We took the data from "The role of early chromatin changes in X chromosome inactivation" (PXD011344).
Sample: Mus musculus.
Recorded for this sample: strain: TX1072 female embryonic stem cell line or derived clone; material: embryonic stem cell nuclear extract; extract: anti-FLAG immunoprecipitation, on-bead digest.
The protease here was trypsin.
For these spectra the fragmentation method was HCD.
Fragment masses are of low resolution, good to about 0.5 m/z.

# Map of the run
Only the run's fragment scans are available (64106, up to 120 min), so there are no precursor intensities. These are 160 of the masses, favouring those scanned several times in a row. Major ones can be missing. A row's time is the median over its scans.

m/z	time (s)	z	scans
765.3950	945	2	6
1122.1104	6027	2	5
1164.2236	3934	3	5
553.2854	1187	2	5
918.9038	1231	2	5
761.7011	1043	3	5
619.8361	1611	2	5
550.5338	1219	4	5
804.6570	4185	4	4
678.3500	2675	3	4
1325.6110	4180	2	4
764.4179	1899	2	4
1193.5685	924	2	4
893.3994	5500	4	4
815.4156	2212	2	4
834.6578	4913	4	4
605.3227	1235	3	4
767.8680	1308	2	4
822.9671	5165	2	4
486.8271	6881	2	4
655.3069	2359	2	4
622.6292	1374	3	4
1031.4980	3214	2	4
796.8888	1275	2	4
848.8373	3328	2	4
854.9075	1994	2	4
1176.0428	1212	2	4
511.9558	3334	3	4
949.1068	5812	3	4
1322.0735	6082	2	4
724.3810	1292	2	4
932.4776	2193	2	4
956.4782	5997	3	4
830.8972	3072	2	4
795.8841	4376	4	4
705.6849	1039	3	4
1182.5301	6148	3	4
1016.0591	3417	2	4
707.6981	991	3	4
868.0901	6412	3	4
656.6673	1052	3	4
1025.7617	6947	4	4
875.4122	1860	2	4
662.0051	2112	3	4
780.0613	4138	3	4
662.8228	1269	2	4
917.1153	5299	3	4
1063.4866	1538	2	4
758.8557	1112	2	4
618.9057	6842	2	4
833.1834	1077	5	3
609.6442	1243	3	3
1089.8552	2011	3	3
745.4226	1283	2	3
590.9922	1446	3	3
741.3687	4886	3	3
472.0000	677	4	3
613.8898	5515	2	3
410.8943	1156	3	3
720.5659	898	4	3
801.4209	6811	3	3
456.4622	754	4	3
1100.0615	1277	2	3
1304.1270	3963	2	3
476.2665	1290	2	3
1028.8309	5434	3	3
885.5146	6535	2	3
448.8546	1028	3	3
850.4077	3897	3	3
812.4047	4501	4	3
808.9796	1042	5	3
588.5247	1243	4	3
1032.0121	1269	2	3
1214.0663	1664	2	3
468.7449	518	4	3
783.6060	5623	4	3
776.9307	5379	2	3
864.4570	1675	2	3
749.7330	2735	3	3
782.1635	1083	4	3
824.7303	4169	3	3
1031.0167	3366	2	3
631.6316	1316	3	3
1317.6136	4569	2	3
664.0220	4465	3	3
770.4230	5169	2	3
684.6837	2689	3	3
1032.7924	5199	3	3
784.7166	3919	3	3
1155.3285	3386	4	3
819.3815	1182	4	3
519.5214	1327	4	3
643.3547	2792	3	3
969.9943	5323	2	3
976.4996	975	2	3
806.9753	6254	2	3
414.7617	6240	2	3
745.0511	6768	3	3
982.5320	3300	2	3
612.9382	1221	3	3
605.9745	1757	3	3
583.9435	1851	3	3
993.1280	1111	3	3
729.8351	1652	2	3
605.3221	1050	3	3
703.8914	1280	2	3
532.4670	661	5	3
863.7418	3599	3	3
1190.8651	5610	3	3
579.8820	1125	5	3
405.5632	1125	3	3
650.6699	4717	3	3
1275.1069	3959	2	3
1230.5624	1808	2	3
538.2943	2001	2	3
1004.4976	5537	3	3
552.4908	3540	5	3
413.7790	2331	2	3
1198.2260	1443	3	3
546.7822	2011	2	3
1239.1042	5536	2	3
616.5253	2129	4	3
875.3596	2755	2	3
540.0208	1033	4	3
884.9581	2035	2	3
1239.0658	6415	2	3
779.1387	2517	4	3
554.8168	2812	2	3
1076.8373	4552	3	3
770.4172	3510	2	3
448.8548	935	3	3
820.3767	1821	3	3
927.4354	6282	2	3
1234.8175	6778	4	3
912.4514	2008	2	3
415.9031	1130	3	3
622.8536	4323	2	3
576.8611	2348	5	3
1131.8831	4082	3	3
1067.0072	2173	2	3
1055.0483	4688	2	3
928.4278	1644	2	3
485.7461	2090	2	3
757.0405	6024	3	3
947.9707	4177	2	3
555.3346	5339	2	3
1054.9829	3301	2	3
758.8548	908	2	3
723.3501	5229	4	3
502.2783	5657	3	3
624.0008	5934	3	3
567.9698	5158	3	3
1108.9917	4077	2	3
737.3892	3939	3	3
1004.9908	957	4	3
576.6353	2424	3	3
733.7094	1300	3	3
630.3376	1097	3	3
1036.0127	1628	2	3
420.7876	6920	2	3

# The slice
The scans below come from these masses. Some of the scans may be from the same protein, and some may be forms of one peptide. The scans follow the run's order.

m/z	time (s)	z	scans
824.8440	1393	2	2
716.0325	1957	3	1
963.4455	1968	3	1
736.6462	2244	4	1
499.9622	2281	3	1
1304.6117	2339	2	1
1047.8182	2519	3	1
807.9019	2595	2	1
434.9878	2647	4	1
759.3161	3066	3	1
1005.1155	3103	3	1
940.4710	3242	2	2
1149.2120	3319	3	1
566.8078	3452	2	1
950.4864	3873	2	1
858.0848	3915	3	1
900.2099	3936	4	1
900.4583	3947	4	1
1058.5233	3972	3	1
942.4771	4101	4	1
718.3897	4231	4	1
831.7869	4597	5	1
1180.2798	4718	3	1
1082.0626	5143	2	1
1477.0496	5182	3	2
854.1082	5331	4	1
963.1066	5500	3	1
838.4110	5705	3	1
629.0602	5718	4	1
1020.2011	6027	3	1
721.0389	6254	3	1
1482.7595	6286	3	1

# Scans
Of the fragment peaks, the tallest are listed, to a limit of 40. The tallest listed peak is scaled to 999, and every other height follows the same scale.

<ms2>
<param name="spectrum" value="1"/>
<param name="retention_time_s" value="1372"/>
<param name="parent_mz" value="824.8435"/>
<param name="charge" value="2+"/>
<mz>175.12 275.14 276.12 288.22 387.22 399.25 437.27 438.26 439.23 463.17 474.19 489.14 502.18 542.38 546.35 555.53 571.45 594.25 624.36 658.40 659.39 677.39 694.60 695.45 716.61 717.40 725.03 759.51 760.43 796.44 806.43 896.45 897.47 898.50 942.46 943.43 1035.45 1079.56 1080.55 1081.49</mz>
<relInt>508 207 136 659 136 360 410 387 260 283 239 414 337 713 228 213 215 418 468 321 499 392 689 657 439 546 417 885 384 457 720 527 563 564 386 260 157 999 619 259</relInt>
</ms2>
Candidate: not identified

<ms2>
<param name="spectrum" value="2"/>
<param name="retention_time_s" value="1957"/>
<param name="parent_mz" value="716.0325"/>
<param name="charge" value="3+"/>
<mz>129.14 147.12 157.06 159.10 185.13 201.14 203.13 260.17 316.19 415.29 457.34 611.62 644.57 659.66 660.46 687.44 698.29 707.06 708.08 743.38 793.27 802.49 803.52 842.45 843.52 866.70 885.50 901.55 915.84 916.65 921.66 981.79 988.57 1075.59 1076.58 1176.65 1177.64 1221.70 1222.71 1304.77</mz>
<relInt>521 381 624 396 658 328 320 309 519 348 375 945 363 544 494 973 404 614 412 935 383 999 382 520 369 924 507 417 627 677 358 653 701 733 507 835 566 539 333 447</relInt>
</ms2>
Candidate: SPMVEQAVQTSSVDNLNAKK
Match confidence: 99%
Competing matches: n/a
Source protein: Protein LSM14 homolog B (Lsm14b, Q8CGC4)
Fragment matches: {"y1-H2O": 129.14, "y1": 147.12, "a2": 157.06, "b2": 185.13, "b3": 316.19, "b4": 415.29, "y6": 687.44, "b7": 743.38, "y7": 802.49, "y7 isotope": 803.52, "b8": 842.45, "y16^2": 866.70, "y8": 901.55, "y17^2": 915.84, "y18^2": 981.79, "y9": 988.57, "y10": 1075.59, "y10 isotope": 1076.58, "y11": 1176.65, "y11 isotope": 1177.64, "y12": 1304.77}

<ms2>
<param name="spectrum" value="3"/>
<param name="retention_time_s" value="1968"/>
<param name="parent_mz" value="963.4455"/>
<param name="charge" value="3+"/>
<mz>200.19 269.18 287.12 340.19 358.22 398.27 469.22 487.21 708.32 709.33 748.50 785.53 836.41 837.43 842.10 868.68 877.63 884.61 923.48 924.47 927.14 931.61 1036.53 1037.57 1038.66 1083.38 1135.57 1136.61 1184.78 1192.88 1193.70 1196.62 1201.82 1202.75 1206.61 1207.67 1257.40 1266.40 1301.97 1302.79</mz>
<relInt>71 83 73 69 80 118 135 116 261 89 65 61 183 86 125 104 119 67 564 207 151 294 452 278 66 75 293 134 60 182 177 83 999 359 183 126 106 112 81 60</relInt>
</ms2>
Candidate: GAASAEPGSSNHNSMGNLAVLSQGNTSSSR
Match confidence: 90%
Competing matches: n/a
Source protein: Zinc finger protein 281 (Znf281, Q99LI5)
Fragment matches: {"b3": 200.19, "y5^2 or b4-H2O": 269.18, "b4": 287.12, "b5-H2O": 340.19, "b5": 358.22, "b6-H2O": 469.22, "b6": 487.21, "y7": 708.32, "y7 isotope": 709.33, "b17^2": 785.53, "y8": 836.41, "y8 isotope": 837.43, "b18^2": 842.10, "b19^2": 877.63, "y9": 923.48, "y9 isotope": 924.47, "b20^2": 927.14, "y10": 1036.53, "y11": 1135.57, "y11 isotope": 1136.61, "y24^2": 1201.82, "y12": 1206.61, "y12 isotope": 1207.67, "y25^2": 1266.40, "y26^2": 1301.97}

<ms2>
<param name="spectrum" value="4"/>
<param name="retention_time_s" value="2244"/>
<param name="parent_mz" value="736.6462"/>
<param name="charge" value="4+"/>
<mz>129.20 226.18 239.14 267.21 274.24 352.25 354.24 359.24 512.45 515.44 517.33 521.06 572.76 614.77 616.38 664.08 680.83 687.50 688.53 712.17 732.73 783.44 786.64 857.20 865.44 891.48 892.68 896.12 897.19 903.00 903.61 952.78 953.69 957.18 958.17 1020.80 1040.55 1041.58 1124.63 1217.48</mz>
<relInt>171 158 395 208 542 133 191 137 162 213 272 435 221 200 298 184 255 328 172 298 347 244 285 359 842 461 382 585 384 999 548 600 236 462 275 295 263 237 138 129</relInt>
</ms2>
Candidate: KAALQQKENLPVSPDGNLPQQAVSAPSR
Match confidence: 90%
Competing matches: n/a
Source protein: Apoptosis-stimulating of p53 protein 2 (Tp53bp2, Q8CG79)
Fragment matches: {"y3": 359.24, "b5": 512.45, "y5": 517.33, "y10^2": 521.06, "y6": 616.38, "y7": 687.50, "y7 isotope": 688.53, "b17^2": 896.12, "b18^2": 952.78, "y10": 1040.55, "b10": 1124.63}

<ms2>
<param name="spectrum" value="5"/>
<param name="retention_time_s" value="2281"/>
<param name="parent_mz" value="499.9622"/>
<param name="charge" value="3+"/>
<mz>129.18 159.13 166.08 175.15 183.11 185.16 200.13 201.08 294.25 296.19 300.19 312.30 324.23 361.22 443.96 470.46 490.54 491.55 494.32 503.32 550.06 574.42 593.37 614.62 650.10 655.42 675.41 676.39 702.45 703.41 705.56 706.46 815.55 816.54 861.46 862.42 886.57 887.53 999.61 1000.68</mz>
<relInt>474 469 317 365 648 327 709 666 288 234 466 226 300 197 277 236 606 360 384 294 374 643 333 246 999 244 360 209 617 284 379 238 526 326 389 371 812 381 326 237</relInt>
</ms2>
Candidate: AQAEVLALQASLRK
Match confidence: 99%
Competing matches: n/a
Source protein: Transforming acidic coiled-coil-containing protein 3 (Tacc3, Q9JJ11)
Fragment matches: {"y1-H2O": 129.18, "b2-NH3": 183.11, "b2": 200.13, "y8^3": 296.19, "y10-H2O^3 or y10-NH3^3": 361.22, "y8^2": 443.96, "y13-H2O^3": 470.46, "precursor-H2O^3": 494.32, "y4": 503.32, "y10^2": 550.06, "y5": 574.42, "y11^2": 614.62, "y12^2": 650.10, "a7": 655.42, "y6": 702.45, "y6 isotope": 703.41, "y7": 815.55, "y7 isotope": 816.54, "y8": 886.57, "y8 isotope": 887.53, "y9": 999.61, "y9 isotope": 1000.68}

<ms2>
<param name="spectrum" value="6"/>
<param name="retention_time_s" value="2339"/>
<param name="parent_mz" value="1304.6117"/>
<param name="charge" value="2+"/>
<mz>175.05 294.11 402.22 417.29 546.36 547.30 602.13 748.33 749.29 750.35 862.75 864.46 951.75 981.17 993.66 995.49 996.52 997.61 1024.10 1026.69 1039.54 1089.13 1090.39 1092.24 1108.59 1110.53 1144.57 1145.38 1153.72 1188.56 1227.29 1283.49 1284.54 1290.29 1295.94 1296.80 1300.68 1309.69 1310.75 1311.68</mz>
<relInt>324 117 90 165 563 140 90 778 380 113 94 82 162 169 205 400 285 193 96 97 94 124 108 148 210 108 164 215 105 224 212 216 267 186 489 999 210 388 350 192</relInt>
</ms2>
Candidate: VGHVTERTDASSASSFLDSDELER
Match confidence: 90%
Competing matches: n/a
Source protein: RNA-binding protein 39 (Rbm39, Q8VH51)
Fragment matches: {"y1": 175.05, "b3": 294.11, "y3": 417.29, "y4": 546.36, "y4 isotope": 547.30, "y6": 748.33, "y6 isotope": 749.29, "y18^2": 993.66, "b9": 995.49, "b9 isotope": 996.52, "y20^2": 1108.59, "b11": 1153.72, "precursor-H2O^2": 1295.94, "b13": 1311.68}

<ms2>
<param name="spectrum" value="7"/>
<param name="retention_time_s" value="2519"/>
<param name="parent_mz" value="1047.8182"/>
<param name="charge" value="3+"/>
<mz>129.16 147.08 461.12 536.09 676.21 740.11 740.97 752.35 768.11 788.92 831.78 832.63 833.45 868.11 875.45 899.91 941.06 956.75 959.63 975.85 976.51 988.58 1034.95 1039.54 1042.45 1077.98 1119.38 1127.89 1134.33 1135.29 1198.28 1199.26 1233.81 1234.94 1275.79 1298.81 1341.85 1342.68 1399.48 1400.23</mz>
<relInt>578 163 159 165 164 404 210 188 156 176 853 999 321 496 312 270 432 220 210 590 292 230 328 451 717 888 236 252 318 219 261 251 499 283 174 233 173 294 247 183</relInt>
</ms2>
Candidate: TDKDSEAQISWFAPEDHGYGTEVSSEKK
Match confidence: 90%
Competing matches: n/a
Source protein: ATP-dependent DNA/RNA helicase DHX36 (Dhx36, Q8VHK9)
Fragment matches: {"y1-H2O": 129.16, "y1": 147.08, "b6": 676.21, "b14^2": 788.92, "y15^2": 831.78, "b8": 875.45, "y17^2": 941.06, "b26^3": 956.75, "y26^3": 975.85, "b9": 988.58, "y19^2": 1077.98, "y20^2": 1134.33, "y21^2": 1198.28, "y22^2": 1233.81, "y24^2": 1341.85, "y25^2": 1399.48}

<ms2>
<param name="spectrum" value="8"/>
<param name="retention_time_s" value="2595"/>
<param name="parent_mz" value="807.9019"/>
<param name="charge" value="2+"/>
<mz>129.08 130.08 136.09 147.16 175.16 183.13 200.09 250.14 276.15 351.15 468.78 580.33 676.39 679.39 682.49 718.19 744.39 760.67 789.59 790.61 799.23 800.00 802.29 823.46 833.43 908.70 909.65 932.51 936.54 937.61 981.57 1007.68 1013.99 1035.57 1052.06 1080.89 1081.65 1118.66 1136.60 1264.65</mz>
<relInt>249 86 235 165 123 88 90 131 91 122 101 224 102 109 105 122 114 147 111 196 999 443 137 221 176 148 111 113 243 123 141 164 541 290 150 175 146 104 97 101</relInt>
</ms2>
Candidate: RENEFFIVTQTCK
Match confidence: 99%
Competing matches: n/a
Source protein: Kininogen-1 (Kng1, O08677)
Fragment matches: {"a1 or y1-H2O": 129.08, "y1": 147.16, "y2": 250.14, "y3": 351.15, "b7^2": 468.78, "y5": 580.33, "b5": 676.39, "y6": 679.39, "precursor-H2O^2": 799.23, "b6": 823.46, "b7": 936.54, "b7 isotope": 937.61, "b8": 1035.57, "b9-H2O": 1118.66, "b9": 1136.60, "b10": 1264.65}

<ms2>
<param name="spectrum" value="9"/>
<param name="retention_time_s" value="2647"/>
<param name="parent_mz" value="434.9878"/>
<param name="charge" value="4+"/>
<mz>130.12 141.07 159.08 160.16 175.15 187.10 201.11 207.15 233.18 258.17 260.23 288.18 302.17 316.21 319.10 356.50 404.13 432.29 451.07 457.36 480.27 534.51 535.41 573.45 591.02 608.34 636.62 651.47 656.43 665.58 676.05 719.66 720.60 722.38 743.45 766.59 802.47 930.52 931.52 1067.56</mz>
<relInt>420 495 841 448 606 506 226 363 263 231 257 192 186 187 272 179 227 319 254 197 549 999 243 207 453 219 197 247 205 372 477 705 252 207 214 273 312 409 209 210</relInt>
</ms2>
Candidate: GELSGLLHQLQEKER
Match confidence: 99%
Competing matches: n/a
Source protein: Kinectin (Ktn1, Q61595)
Fragment matches: {"a2": 159.08, "y1": 175.15, "b2": 187.10, "y8^3": 356.50, "b8^2": 404.13, "y3": 432.29, "y11^3": 451.07, "y12^3": 480.27, "y8^2": 534.51, "y9^2": 591.02, "y11^2": 676.05, "y12^2": 719.66, "y6": 802.47, "y7": 930.52, "y7 isotope": 931.52, "y8": 1067.56}

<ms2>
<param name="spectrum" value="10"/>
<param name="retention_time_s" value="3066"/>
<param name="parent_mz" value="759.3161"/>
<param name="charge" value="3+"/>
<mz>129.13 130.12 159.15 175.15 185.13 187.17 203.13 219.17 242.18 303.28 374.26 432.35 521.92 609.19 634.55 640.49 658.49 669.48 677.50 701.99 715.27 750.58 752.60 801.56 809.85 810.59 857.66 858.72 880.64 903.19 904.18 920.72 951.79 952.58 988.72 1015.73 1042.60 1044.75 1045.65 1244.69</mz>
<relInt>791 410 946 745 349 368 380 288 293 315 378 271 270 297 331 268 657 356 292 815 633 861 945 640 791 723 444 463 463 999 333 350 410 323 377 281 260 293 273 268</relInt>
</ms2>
Candidate: DSGNWDTSGSELS[+79.9663]EGELEKR
Match confidence: 85%
Competing matches: n/a
Source protein: Pre-mRNA-processing factor 40 homolog A (Prpf40a, Q9R1C7)
Fragment matches: {"imm(W)": 159.15, "y1": 175.15, "b2-H2O": 185.13, "b2": 203.13, "b3-H2O": 242.18, "y2": 303.28, "b4": 374.26, "y3": 432.35, "y9-H3PO4^2": 521.92, "y17-H3PO4^3": 640.49, "y13-H3PO4^2": 701.99, "y14^2": 801.56, "b16-H2O^2": 857.66, "y15^2": 858.72, "y16^2": 951.79, "y18-H3PO4^2": 988.72, "y9-H3PO4 or b19-H2O^2": 1042.60}

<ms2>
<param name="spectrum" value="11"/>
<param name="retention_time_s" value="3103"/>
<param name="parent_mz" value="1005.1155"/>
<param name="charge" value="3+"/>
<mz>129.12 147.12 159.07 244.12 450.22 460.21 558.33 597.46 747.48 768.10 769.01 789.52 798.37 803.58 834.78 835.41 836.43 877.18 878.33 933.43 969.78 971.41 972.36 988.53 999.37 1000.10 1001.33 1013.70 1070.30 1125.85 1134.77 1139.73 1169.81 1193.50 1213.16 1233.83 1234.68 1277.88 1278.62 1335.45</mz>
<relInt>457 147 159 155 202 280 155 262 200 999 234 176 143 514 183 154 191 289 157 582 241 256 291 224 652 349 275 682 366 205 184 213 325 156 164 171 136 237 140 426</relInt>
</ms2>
Relative to scan 7, the neutral mass is about 128.11 Da lighter. Recurring here: scan 7's b9 and y1. Moved by the same mass, divided by the ion's charge: scan 7's b8 to 747.48 (b7 here), y15^2 to 768.10 (y14^2 here), y17^2 to 877.18 (y16^2 here), y19^2 to 1013.70 (y18^2 here), y20^2 to 1070.30 (y19^2 here).
Candidate: TDKDSEAQISWFAPEDHGYGTEVSSEK
Match confidence: 99%
Competing matches: n/a
Source protein: ATP-dependent DNA/RNA helicase DHX36 (Dhx36, Q8VHK9)
Fragment matches: {"y1-H2O": 129.12, "y1": 147.12, "imm(W)": 159.07, "y4": 450.22, "b4": 460.21, "y11^2": 597.46, "b7": 747.48, "y14^2": 768.10, "y15^2": 803.58, "y8": 836.43, "y16^2": 877.18, "y25^3": 933.43, "y17^2": 969.78, "b9-NH3 or y26^3": 971.41, "b9": 988.53, "y18^2": 1013.70, "y19^2": 1070.30, "y21^2": 1169.81, "y11": 1193.50, "y23^2": 1277.88, "y24^2": 1335.45}

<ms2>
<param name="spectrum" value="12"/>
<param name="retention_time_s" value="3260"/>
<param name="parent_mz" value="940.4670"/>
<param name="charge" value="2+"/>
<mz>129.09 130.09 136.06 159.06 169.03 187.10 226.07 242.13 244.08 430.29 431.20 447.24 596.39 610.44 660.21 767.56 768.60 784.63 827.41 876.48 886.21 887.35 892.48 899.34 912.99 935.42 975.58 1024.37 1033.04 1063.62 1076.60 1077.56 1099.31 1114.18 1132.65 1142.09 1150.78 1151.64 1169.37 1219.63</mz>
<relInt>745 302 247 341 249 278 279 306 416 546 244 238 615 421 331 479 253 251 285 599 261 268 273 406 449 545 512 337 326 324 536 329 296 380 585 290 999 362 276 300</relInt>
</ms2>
Candidate: ELTSAIIDPLS[+79.9663]RMEPK
Match confidence: 40%
Competing matches: ELTS[+79.9663]AIIDPLSRMEPK (prob. 10%)
Source protein: Programmed cell death 1 ligand 2 (Pdcd1lg2, Q9WUL5), if the peptide is right
Fragment matches (top candidate): {"y1-H2O": 129.09, "y2-H2O or b2-NH3": 226.07, "y2": 244.08, "y5": 660.21, "y6": 827.41}

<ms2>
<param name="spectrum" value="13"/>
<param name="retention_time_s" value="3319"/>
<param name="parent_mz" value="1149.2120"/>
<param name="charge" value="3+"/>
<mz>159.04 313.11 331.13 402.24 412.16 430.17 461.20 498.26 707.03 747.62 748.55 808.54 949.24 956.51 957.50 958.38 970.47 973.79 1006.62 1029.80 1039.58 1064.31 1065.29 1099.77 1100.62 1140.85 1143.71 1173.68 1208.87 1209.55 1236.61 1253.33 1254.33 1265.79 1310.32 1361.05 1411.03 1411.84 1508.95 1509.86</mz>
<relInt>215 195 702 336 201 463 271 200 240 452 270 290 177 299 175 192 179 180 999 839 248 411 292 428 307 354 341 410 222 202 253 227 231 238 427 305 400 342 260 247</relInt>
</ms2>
Candidate: SAGDVPVTTSDAFATSGGMAEPGSPKAPVSPDSAQR
Match confidence: 90%
Competing matches: n/a
Source protein: Undifferentiated embryonic cell transcription factor 1 (Utf1, Q6J1H4)
Fragment matches: {"b2": 159.04, "b4-H2O": 313.11, "b4": 331.13, "b5-H2O": 412.16, "b5": 430.17, "y4": 461.20, "y15^2": 747.62, "y9": 956.51, "y9 isotope": 957.50, "y20^2": 970.47, "y30^3": 973.79, "y31^3": 1006.62, "y32^3": 1039.58, "y22^2": 1064.31, "y23^2": 1099.77, "y25^2": 1208.87, "b27-H2O^2": 1236.61, "y29^2": 1411.03, "y31^2": 1508.95}

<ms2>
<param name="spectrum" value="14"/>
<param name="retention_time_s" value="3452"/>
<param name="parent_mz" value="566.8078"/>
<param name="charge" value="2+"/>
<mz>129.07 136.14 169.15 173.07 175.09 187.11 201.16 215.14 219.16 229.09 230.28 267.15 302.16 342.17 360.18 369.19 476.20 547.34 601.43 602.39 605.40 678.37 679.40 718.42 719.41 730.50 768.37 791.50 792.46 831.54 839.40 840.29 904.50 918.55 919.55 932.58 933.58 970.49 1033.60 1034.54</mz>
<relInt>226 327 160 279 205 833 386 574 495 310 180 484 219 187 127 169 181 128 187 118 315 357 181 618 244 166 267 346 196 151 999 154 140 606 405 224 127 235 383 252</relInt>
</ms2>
Candidate: VDSLLESLEK
Match confidence: 90%
Competing matches: n/a
Source protein: Heterogeneous nuclear ribonucleoproteins C1/C2 (Hnrnpc, Q9Z204)
Fragment matches: {"y1-H2O": 129.07, "a2": 187.11, "b2": 215.14, "b3": 302.16, "y4": 476.20, "y5": 605.40, "y6": 718.42, "y6 isotope": 719.41, "y7": 831.54, "y8": 918.55, "y8 isotope": 919.55, "y9": 1033.60, "y9 isotope": 1034.54}

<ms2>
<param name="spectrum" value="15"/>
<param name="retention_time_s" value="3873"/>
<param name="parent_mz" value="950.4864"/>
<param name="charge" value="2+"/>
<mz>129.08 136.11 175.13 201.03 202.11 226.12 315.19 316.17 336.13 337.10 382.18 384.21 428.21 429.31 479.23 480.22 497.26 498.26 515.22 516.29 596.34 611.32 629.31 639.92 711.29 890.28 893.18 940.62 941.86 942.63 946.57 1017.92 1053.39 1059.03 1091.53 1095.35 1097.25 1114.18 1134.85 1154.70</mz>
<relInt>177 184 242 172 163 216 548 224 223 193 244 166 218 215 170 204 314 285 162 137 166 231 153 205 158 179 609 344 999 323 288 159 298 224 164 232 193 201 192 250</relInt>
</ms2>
Candidate: unassigned

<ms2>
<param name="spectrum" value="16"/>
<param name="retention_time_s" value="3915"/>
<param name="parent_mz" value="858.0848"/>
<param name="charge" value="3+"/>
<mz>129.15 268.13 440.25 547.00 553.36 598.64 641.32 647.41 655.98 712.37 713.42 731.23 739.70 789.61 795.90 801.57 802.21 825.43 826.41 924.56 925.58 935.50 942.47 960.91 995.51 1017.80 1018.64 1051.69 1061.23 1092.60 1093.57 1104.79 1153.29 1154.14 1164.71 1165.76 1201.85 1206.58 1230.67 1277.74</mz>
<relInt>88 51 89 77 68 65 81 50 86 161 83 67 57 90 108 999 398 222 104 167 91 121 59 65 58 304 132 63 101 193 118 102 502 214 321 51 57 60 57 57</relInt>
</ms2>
Candidate: LGPPSSPSAADKEENPAVLAESCFR
Match confidence: 99%
Competing matches: n/a
Source protein: Protein EFR3 homolog A (Efr3a, Q8BG67)
Fragment matches: {"b3": 268.13, "y10^2": 547.00, "y5": 641.32, "y6": 712.37, "y6 isotope": 713.42, "b16^2": 789.61, "y23^3": 801.57, "y7": 825.43, "y7 isotope": 826.41, "y8": 924.56, "y9": 995.51, "y19^2": 1017.80, "y20^2": 1061.23, "y10": 1092.60, "y10 isotope": 1093.57, "y21^2": 1104.79, "y22^2": 1153.29, "y23^2": 1201.85, "y11": 1206.58}

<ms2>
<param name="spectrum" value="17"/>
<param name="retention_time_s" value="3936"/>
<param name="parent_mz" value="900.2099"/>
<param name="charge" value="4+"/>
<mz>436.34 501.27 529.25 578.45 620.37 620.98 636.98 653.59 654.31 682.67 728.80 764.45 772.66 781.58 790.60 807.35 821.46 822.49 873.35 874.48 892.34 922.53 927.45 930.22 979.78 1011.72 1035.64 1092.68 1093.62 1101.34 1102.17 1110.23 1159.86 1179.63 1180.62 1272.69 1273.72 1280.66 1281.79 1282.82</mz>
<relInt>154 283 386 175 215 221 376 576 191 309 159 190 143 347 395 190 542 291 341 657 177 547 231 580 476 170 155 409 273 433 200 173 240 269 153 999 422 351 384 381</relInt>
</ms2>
Candidate: RTEVKPSTVISGNSSSNNVSSSVTSGLTGWAAFAAK
Match confidence: 90%
Competing matches: n/a
Source protein: Integrator complex subunit 12 (Ints12, Q9D168)
Fragment matches: {"y4": 436.34, "y6": 578.45, "b18^3": 620.37, "b19^3": 653.59, "b20^3": 682.67, "b14^2": 728.80, "y7": 764.45, "b15^2": 772.66, "y8": 821.46, "y8 isotope": 822.49, "y9": 922.53, "y19^2": 927.45, "b18^2": 930.22, "b19^2": 979.78, "y10": 1035.64, "y11": 1092.68, "b22^2": 1110.23, "b23^2": 1159.86, "y12": 1179.63, "y12 isotope": 1180.62, "y13": 1280.66}

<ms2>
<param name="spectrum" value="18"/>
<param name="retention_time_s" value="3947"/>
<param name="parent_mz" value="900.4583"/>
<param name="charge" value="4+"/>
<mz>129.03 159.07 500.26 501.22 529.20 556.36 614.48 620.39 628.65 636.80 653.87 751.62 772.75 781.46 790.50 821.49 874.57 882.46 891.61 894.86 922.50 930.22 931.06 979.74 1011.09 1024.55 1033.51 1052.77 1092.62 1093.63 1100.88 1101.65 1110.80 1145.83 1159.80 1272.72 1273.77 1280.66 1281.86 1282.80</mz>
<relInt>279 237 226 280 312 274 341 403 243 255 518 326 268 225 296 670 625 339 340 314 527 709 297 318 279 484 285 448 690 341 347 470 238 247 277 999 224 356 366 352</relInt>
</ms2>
Candidate: RTEVKPSTVISGNSSSNNVSSSVTSGLTGWAAFAAK isolated at M+1
Match confidence: 25%
Competing matches: RTEVKPSTVISGN[+0.9840]SSSNNVSSSVTSGLTGWAAFAAK (prob. 25%); RTEVKPSTVISGNSSSNN[+0.9840]VSSSVTSGLTGWAAFAAK (prob. 15%); RTEVKPSTVISGNSSSN[+0.9840]NVSSSVTSGLTGWAAFAAK (prob. 10%)
Source protein: Integrator complex subunit 12 (Ints12, Q9D168), if the peptide is right
Fragment matches (top candidate): {"imm(W)": 159.07, "b9^2": 500.26, "b10^2": 556.36, "b5": 614.48, "b18^3": 620.39, "b12^2": 628.65, "b7-NH3": 781.46, "y8": 821.49, "b8-NH3": 882.46, "y9": 922.50, "b18^2": 930.22, "b19^2": 979.74, "y11": 1092.62, "y11 isotope": 1093.63, "b23^2": 1159.80, "y13": 1280.66}

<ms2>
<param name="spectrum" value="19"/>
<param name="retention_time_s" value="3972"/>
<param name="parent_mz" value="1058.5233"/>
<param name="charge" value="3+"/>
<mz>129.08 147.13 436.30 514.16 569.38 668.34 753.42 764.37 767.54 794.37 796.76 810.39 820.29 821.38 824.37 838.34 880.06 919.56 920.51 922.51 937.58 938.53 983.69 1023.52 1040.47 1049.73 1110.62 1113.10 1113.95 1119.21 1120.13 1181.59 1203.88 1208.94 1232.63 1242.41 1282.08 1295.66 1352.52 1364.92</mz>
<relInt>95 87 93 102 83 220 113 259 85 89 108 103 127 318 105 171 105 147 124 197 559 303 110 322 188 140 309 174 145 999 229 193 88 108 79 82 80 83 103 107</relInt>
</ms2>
Candidate: VGLPSPSSLVPGGSSQLSGNGNSATTGPSGSTTSK
Match confidence: 90%
Competing matches: n/a
Source protein: Integrator complex subunit 12 (Ints12, Q9D168)
Fragment matches: {"a2 or y1-H2O": 129.08, "y1": 147.13, "y4": 436.30, "y17-H2O^2": 753.42, "y8": 764.37, "y9": 821.38, "b9": 838.34, "b10-H2O": 919.56, "y10": 922.51, "b10": 937.58, "b10 isotope": 938.53, "y11": 1023.52, "b23^2": 1040.47, "y25^2": 1119.21, "y13": 1181.59, "y14": 1295.66, "y15": 1352.52}

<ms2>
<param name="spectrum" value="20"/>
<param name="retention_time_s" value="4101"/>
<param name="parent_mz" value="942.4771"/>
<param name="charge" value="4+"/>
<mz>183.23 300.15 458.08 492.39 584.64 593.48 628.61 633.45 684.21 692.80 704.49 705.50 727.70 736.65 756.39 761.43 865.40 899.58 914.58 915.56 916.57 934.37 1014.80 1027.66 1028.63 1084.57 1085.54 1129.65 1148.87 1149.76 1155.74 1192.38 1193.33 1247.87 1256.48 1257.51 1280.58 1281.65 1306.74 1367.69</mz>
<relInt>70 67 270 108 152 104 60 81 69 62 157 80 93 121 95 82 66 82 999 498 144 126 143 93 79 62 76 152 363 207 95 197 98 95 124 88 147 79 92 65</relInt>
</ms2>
Candidate: QIHLPYFGQTAQSPSDMKPDGNAQQLPIAATSVGAK
Match confidence: 90%
Competing matches: n/a
Source protein: Apoptosis-stimulating of p53 protein 2 (Tp53bp2, Q8CG79)
Fragment matches: {"y10^2": 458.08, "b4": 492.39, "b10^2": 593.48, "y7": 633.45, "b12^2": 692.80, "y8": 704.49, "y8 isotope": 705.50, "b13^2": 736.65, "b7": 899.58, "y10": 914.58, "y10 isotope": 915.56, "y11": 1027.66, "b9": 1084.57, "y23^2": 1148.87, "y12": 1155.74, "y24^2": 1192.38, "y25^2": 1256.48, "b24^2": 1306.74, "b12-NH3": 1367.69}

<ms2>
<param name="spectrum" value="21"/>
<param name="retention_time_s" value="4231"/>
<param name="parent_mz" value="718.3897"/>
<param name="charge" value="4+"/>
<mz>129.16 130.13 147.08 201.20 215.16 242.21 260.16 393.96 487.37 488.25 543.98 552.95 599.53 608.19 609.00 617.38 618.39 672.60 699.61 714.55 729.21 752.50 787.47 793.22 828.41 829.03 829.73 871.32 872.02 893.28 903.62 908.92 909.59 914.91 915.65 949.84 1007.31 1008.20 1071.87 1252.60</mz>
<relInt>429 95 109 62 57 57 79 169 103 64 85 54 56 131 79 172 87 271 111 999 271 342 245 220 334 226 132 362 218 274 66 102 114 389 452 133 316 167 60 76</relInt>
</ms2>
Candidate: QLEDQLQQKSKEISQFVNKPNLQK
Match confidence: 90%
Competing matches: n/a
Source protein: Golgb1 protein (Golgb1, B2RWW2)
Fragment matches: {"y1-H2O": 129.16, "y1": 147.08, "b2": 242.21, "y5": 599.53, "y12-H2O^2": 699.61, "b14^2": 828.41, "b23^3 or y23-H2O^3": 908.92, "y23^3": 914.91}

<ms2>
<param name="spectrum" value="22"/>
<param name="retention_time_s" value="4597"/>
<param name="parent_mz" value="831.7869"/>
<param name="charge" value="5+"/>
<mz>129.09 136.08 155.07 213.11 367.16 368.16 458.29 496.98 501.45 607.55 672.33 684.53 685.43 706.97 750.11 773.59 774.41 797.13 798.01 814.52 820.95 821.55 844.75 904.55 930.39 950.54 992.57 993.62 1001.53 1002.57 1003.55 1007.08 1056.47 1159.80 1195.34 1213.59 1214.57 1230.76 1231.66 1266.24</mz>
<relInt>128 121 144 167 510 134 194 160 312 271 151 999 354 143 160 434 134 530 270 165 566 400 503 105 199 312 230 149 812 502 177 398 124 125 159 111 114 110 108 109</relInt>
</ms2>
Candidate: RVDIDEFDENKFVDEHEEAAAAAGEPGPDPCEVDGLLR
Match confidence: 90%
Competing matches: n/a
Source protein: Actin-related protein 2/3 complex subunit 5-like protein (Arpc5l, Q9D898)
Fragment matches: {"a1 or b2^2": 129.09, "y4": 458.29, "y9^2": 501.45, "y11^2": 607.55, "y6": 672.33, "y13^2": 684.53, "b19^3": 773.59, "b20^3": 797.13, "b21^3": 820.95, "b22^3": 844.75, "y8": 904.55, "b25^3": 930.39, "y9": 1001.53, "y9 isotope": 1002.57, "b19^2": 1159.80, "b20^2": 1195.34, "y11": 1213.59, "b21^2": 1230.76, "b22^2": 1266.24}

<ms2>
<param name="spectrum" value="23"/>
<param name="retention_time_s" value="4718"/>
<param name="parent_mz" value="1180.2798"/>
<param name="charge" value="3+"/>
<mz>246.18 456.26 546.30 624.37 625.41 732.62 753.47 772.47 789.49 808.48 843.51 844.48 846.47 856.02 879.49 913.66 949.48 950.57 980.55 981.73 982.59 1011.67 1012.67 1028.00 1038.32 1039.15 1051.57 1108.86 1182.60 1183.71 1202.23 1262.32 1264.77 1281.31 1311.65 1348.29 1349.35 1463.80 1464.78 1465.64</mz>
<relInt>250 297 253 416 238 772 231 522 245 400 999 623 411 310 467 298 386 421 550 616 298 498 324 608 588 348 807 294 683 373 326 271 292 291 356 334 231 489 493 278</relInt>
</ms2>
Candidate: GRSSLSALAPAPAPVEQEAELPLAAENDEPAPALR isolated at M+1
Match confidence: 90%
Competing matches: n/a
Source protein: Undifferentiated embryonic cell transcription factor 1 (Utf1, Q6J1H4)
Fragment matches: {"y4": 456.26, "y6": 624.37, "y14^2": 732.62, "y7": 753.47, "b8": 772.47, "b9": 843.51, "b9 isotope": 844.48, "b20^2": 981.73, "b11": 1011.67, "b11 isotope": 1012.67, "b21^2": 1038.32, "y11": 1182.60, "y11 isotope": 1183.71, "y26^2": 1348.29, "y14": 1463.80, "y14 isotope": 1464.78}

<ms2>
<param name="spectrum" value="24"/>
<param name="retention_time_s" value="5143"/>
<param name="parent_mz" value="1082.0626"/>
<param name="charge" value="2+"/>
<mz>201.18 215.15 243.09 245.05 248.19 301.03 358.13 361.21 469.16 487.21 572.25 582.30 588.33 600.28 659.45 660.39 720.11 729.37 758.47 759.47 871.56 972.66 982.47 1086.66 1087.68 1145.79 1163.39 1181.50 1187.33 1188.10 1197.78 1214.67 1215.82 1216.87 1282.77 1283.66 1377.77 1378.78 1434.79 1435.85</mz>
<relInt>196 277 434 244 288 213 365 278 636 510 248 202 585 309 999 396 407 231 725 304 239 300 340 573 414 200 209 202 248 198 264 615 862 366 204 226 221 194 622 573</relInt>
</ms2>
Candidate: ELEDLEGYQNTIVAGGLITK
Match confidence: 99%
Competing matches: n/a
Source protein: Pre-mRNA-processing factor 40 homolog A (Prpf40a, Q9R1C7)
Fragment matches: {"a2": 215.15, "b2": 243.09, "y2": 248.19, "y3": 361.21, "b4-H2O": 469.16, "b4": 487.21, "a5": 572.25, "b5-H2O": 582.30, "y6": 588.33, "b5": 600.28, "y7": 659.45, "y7 isotope": 660.39, "b6": 729.37, "y8": 758.47, "y8 isotope": 759.47, "y9": 871.56, "y10": 972.66, "y11": 1086.66, "y11 isotope": 1087.68, "y12": 1214.67, "y13": 1377.77, "y13 isotope": 1378.78, "y14": 1434.79, "y14 isotope": 1435.85}

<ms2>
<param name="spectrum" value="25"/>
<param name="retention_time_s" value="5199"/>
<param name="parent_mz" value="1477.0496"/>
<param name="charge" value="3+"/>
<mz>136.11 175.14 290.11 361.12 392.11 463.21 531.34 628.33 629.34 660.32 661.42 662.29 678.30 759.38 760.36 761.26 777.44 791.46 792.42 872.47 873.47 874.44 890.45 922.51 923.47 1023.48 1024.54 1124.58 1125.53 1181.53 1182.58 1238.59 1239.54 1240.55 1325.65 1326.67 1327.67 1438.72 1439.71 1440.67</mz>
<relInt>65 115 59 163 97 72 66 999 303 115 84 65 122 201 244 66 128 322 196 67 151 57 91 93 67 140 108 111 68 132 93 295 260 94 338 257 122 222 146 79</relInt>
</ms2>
Candidate: no peptide assigned

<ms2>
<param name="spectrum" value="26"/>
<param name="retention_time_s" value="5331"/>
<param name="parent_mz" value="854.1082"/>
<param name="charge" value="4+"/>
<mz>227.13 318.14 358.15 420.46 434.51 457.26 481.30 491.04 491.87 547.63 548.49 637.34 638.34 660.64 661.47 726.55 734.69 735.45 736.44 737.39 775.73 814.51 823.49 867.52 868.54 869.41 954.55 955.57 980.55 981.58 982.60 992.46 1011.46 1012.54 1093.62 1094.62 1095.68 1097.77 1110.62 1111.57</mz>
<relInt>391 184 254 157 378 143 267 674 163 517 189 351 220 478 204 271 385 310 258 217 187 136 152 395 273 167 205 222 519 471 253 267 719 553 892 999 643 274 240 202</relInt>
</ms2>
Candidate: LLDDISNGYDDTEDGGHTLGDCSYSYETTEK
Match confidence: 60%
Competing matches: n/a
Source protein: Microtubule-associated protein 1B (Map1b, P14873), if the peptide is right
Fragment matches: {"b2": 227.13, "b4": 457.26, "b13^2": 726.55, "y15^2": 867.52, "b21-H2O^2": 1093.62}

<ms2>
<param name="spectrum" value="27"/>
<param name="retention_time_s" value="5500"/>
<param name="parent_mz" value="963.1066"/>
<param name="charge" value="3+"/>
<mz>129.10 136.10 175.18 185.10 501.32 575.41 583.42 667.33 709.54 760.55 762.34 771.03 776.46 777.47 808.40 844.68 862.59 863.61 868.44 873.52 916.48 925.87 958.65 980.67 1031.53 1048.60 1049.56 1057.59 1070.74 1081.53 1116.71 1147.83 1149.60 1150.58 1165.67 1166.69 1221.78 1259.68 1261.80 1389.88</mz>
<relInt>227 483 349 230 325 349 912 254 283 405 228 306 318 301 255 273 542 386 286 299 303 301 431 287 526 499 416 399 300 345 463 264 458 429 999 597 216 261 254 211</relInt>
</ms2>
Candidate: IGSGFLSGGGGPSSSGGSGSGGSSGSASGGSGGGRR isolated at M+1
Match confidence: 60%
Competing matches: n/a
Source protein: Zinc finger protein 281 (Znf281, Q99LI5), if the peptide is right
Fragment matches: {"y1": 175.18, "b6": 575.41, "b9": 776.46, "y30-H2O^2": 1147.83, "b30^2": 1149.60, "b32^2": 1221.78}

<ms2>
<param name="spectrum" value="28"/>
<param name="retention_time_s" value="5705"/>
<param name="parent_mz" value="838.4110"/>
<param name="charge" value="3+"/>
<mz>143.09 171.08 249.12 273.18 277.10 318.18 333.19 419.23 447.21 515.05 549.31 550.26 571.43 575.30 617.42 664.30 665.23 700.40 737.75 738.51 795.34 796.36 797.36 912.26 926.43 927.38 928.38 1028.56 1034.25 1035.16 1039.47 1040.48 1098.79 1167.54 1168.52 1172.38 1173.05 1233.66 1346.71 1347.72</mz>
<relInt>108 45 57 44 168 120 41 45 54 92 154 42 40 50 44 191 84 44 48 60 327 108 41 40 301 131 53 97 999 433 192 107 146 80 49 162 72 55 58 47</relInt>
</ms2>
Candidate: GIFEPFGRIESIQLMMDSETGR
Match confidence: 99%
Competing matches: n/a
Source protein: RNA-binding protein 39 (Rbm39, Q8VH51)
Fragment matches: {"a2": 143.09, "b2": 171.08, "b3": 318.18, "y3": 333.19, "a4": 419.23, "b4": 447.21, "y5": 549.31, "y5 isotope": 550.26, "b11^2": 617.42, "y6": 664.30, "y6 isotope": 665.23, "y7": 795.34, "y7 isotope": 796.36, "y16^2": 912.26, "y8": 926.43, "y8 isotope": 927.38, "y18^2": 1034.25, "y9": 1039.47, "y9 isotope": 1040.48, "y19^2": 1098.79, "y10": 1167.54, "y10 isotope": 1168.52, "y20^2": 1172.38, "b11": 1233.66, "b12": 1346.71, "b12 isotope": 1347.72}

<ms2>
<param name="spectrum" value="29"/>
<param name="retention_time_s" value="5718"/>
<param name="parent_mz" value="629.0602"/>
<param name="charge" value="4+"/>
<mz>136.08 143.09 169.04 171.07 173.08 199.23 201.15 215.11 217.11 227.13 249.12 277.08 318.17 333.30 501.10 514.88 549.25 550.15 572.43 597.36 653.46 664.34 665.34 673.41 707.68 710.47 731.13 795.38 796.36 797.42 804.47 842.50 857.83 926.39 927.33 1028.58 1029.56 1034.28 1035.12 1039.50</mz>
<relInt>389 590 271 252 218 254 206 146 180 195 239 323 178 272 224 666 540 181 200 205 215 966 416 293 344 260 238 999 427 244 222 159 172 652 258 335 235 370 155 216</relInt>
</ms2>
The same neutral mass as scan 28, at another charge and at about the same time. Shared peaks include scan 28's b3, y3, y5, y6, y7, y8, y9 and y18^2.
Candidate: GIFEPFGRIESIQLMMDSETGR
Match confidence: 90%
Competing matches: n/a
Source protein: RNA-binding protein 39 (Rbm39, Q8VH51)
Fragment matches: {"a2": 143.09, "b2": 171.07, "y2-NH3": 215.11, "b3": 318.17, "y3": 333.30, "y5": 549.25, "y5 isotope": 550.15, "y6": 664.34, "y6 isotope": 665.34, "b6-H2O": 673.41, "y7": 795.38, "y7 isotope": 796.36, "y8": 926.39, "y8 isotope": 927.33, "y18^2": 1034.28, "y9": 1039.50}

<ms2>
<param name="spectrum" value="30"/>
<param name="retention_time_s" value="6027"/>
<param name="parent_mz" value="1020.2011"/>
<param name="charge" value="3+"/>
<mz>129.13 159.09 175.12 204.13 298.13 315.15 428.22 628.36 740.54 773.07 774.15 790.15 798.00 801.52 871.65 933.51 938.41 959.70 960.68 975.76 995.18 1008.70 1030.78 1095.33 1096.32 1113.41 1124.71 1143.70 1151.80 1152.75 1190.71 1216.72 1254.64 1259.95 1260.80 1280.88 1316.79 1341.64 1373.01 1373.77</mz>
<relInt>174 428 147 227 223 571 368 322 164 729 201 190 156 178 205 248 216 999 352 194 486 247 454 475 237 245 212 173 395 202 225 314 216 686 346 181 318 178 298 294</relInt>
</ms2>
Candidate: WQLLSELEAAPYLPQEEKSPLFSVQR
Match confidence: 99%
Competing matches: n/a
Source protein: General transcription factor 3C polypeptide 2 (Gtf3c2, Q8BL74)
Fragment matches: {"imm(W)": 159.09, "y1": 175.12, "b2-NH3": 298.13, "b2": 315.15, "b3": 428.22, "b5": 628.36, "y13^2": 773.07, "y8": 933.51, "y16^2": 959.70, "y17^2": 995.18, "y18^2": 1030.78, "y19^2": 1095.33, "y20^2": 1151.80, "y10": 1190.71, "y22^2": 1259.95, "y24^2": 1373.01}

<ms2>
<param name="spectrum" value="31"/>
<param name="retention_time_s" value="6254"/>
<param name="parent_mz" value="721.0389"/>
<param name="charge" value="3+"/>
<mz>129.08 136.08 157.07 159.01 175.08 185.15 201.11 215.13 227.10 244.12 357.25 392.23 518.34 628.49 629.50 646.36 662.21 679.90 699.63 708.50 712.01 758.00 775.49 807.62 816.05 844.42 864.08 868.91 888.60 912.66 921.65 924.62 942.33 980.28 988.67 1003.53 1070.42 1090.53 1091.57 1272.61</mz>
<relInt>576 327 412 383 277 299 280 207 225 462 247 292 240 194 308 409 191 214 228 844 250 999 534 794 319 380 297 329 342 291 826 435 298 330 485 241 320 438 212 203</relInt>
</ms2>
Candidate: ALQEMRDLLSDLEQEITR isolated at M+1
Match confidence: 99%
Competing matches: n/a
Source protein: mRNA export factor GLE1 (Gle1, Q8R322)
Fragment matches: {"a2 or y1-H2O": 157.07, "y1": 175.08, "b2": 185.15, "y4": 518.34, "y5": 646.36, "b13^2": 758.00, "y6": 775.49, "b7": 844.42, "y7": 888.60, "y15^2": 924.62, "y16^2": 988.67, "y8": 1003.53, "y9": 1090.53, "y9 isotope": 1091.57, "b11": 1272.61}

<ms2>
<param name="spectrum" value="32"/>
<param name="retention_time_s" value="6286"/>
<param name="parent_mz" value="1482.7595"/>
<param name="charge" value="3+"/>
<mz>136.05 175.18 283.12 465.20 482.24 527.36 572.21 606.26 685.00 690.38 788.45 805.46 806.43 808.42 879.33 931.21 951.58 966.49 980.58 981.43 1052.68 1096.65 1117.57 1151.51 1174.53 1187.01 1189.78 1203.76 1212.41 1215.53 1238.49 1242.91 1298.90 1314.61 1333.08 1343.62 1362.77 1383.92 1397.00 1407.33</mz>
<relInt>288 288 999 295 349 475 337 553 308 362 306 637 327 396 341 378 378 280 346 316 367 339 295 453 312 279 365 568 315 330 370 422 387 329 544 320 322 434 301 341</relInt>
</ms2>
Candidate: unidentified

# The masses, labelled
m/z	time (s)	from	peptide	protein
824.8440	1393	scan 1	unknown	-
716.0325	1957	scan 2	SPMVEQAVQTSSVDNLNAKK	Lsm14b
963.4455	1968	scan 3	GAASAEPGSSNHNSMGNLAVLSQGNTSSSR	Znf281
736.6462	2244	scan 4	KAALQQKENLPVSPDGNLPQQAVSAPSR	Tp53bp2
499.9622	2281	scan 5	AQAEVLALQASLRK	Tacc3
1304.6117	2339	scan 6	VGHVTERTDASSASSFLDSDELER	Rbm39
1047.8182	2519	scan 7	TDKDSEAQISWFAPEDHGYGTEVSSEKK	Dhx36
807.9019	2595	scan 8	RENEFFIVTQTCK	Kng1
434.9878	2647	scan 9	GELSGLLHQLQEKER	Ktn1
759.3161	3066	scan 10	DSGNWDTSGSELS[+79.9663]EGELEKR	Prpf40a
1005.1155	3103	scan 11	TDKDSEAQISWFAPEDHGYGTEVSSEK	Dhx36
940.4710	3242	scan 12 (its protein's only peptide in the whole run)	ELTSAIIDPLS[+79.9663]RMEPK (only a guess)	Pdcd1lg2, if the peptide is right (rests on one peptide)
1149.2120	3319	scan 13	SAGDVPVTTSDAFATSGGMAEPGSPKAPVSPDSAQR	Utf1
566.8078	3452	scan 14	VDSLLESLEK	Hnrnpc
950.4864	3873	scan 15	unknown	-
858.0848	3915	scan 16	LGPPSSPSAADKEENPAVLAESCFR	Efr3a
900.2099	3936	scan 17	RTEVKPSTVISGNSSSNNVSSSVTSGLTGWAAFAAK	Ints12
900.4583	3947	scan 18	RTEVKPSTVISGNSSSNNVSSSVTSGLTGWAAFAAK isolated at M+1 (only a guess)	Ints12, if the peptide is right
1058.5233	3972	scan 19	VGLPSPSSLVPGGSSQLSGNGNSATTGPSGSTTSK	Ints12
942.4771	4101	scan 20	QIHLPYFGQTAQSPSDMKPDGNAQQLPIAATSVGAK	Tp53bp2
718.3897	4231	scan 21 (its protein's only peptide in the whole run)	QLEDQLQQKSKEISQFVNKPNLQK	Golgb1 (rests on one peptide)
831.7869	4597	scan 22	RVDIDEFDENKFVDEHEEAAAAAGEPGPDPCEVDGLLR	Arpc5l
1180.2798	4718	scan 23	GRSSLSALAPAPAPVEQEAELPLAAENDEPAPALR isolated at M+1	Utf1
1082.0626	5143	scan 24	ELEDLEGYQNTIVAGGLITK	Prpf40a
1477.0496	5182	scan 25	unknown	-
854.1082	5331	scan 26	LLDDISNGYDDTEDGGHTLGDCSYSYETTEK (uncertain)	Map1b, if the peptide is right
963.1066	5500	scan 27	IGSGFLSGGGGPSSSGGSGSGGSSGSASGGSGGGRR isolated at M+1 (uncertain)	Znf281, if the peptide is right
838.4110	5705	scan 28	GIFEPFGRIESIQLMMDSETGR	Rbm39
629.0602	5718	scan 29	GIFEPFGRIESIQLMMDSETGR	Rbm39
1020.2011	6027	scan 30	WQLLSELEAAPYLPQEEKSPLFSVQR	Gtf3c2
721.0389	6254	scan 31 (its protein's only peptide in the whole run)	ALQEMRDLLSDLEQEITR isolated at M+1	Gle1 (rests on one peptide)
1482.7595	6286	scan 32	unknown	-

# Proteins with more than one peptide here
- Scans 4 and 20: 2 peptides of Apoptosis-stimulating of p53 protein 2 (Tp53bp2, Q8CG79). These scans cover residues 316-343 and 507-542 of its 1128 residues.
- Scans 6, 28 and 29: 2 peptides of RNA-binding protein 39 (Rbm39, Q8VH51). These scans cover residues 268-289 and 323-346 of its 530 residues.
- Scans 7 and 11: 2 peptides of ATP-dependent DNA/RNA helicase DHX36 (Dhx36, Q8VHK9). These scans cover residues 99-126 of its 1001 residues.
- Scans 10 and 24: 2 peptides of Pre-mRNA-processing factor 40 homolog A (Prpf40a, Q9R1C7). These scans cover residues 214-233 and 922-941 of its 953 residues.
- Scans 13 and 23: 2 peptides of Undifferentiated embryonic cell transcription factor 1 (Utf1, Q6J1H4). These scans cover residues 25-60 and 169-203 of its 339 residues.
- Scans 17 and 19: 2 peptides of Integrator complex subunit 12 (Ints12, Q9D168). These scans cover residues 263-298 and 384-418 of its 461 residues. Scan 18 may belong here too.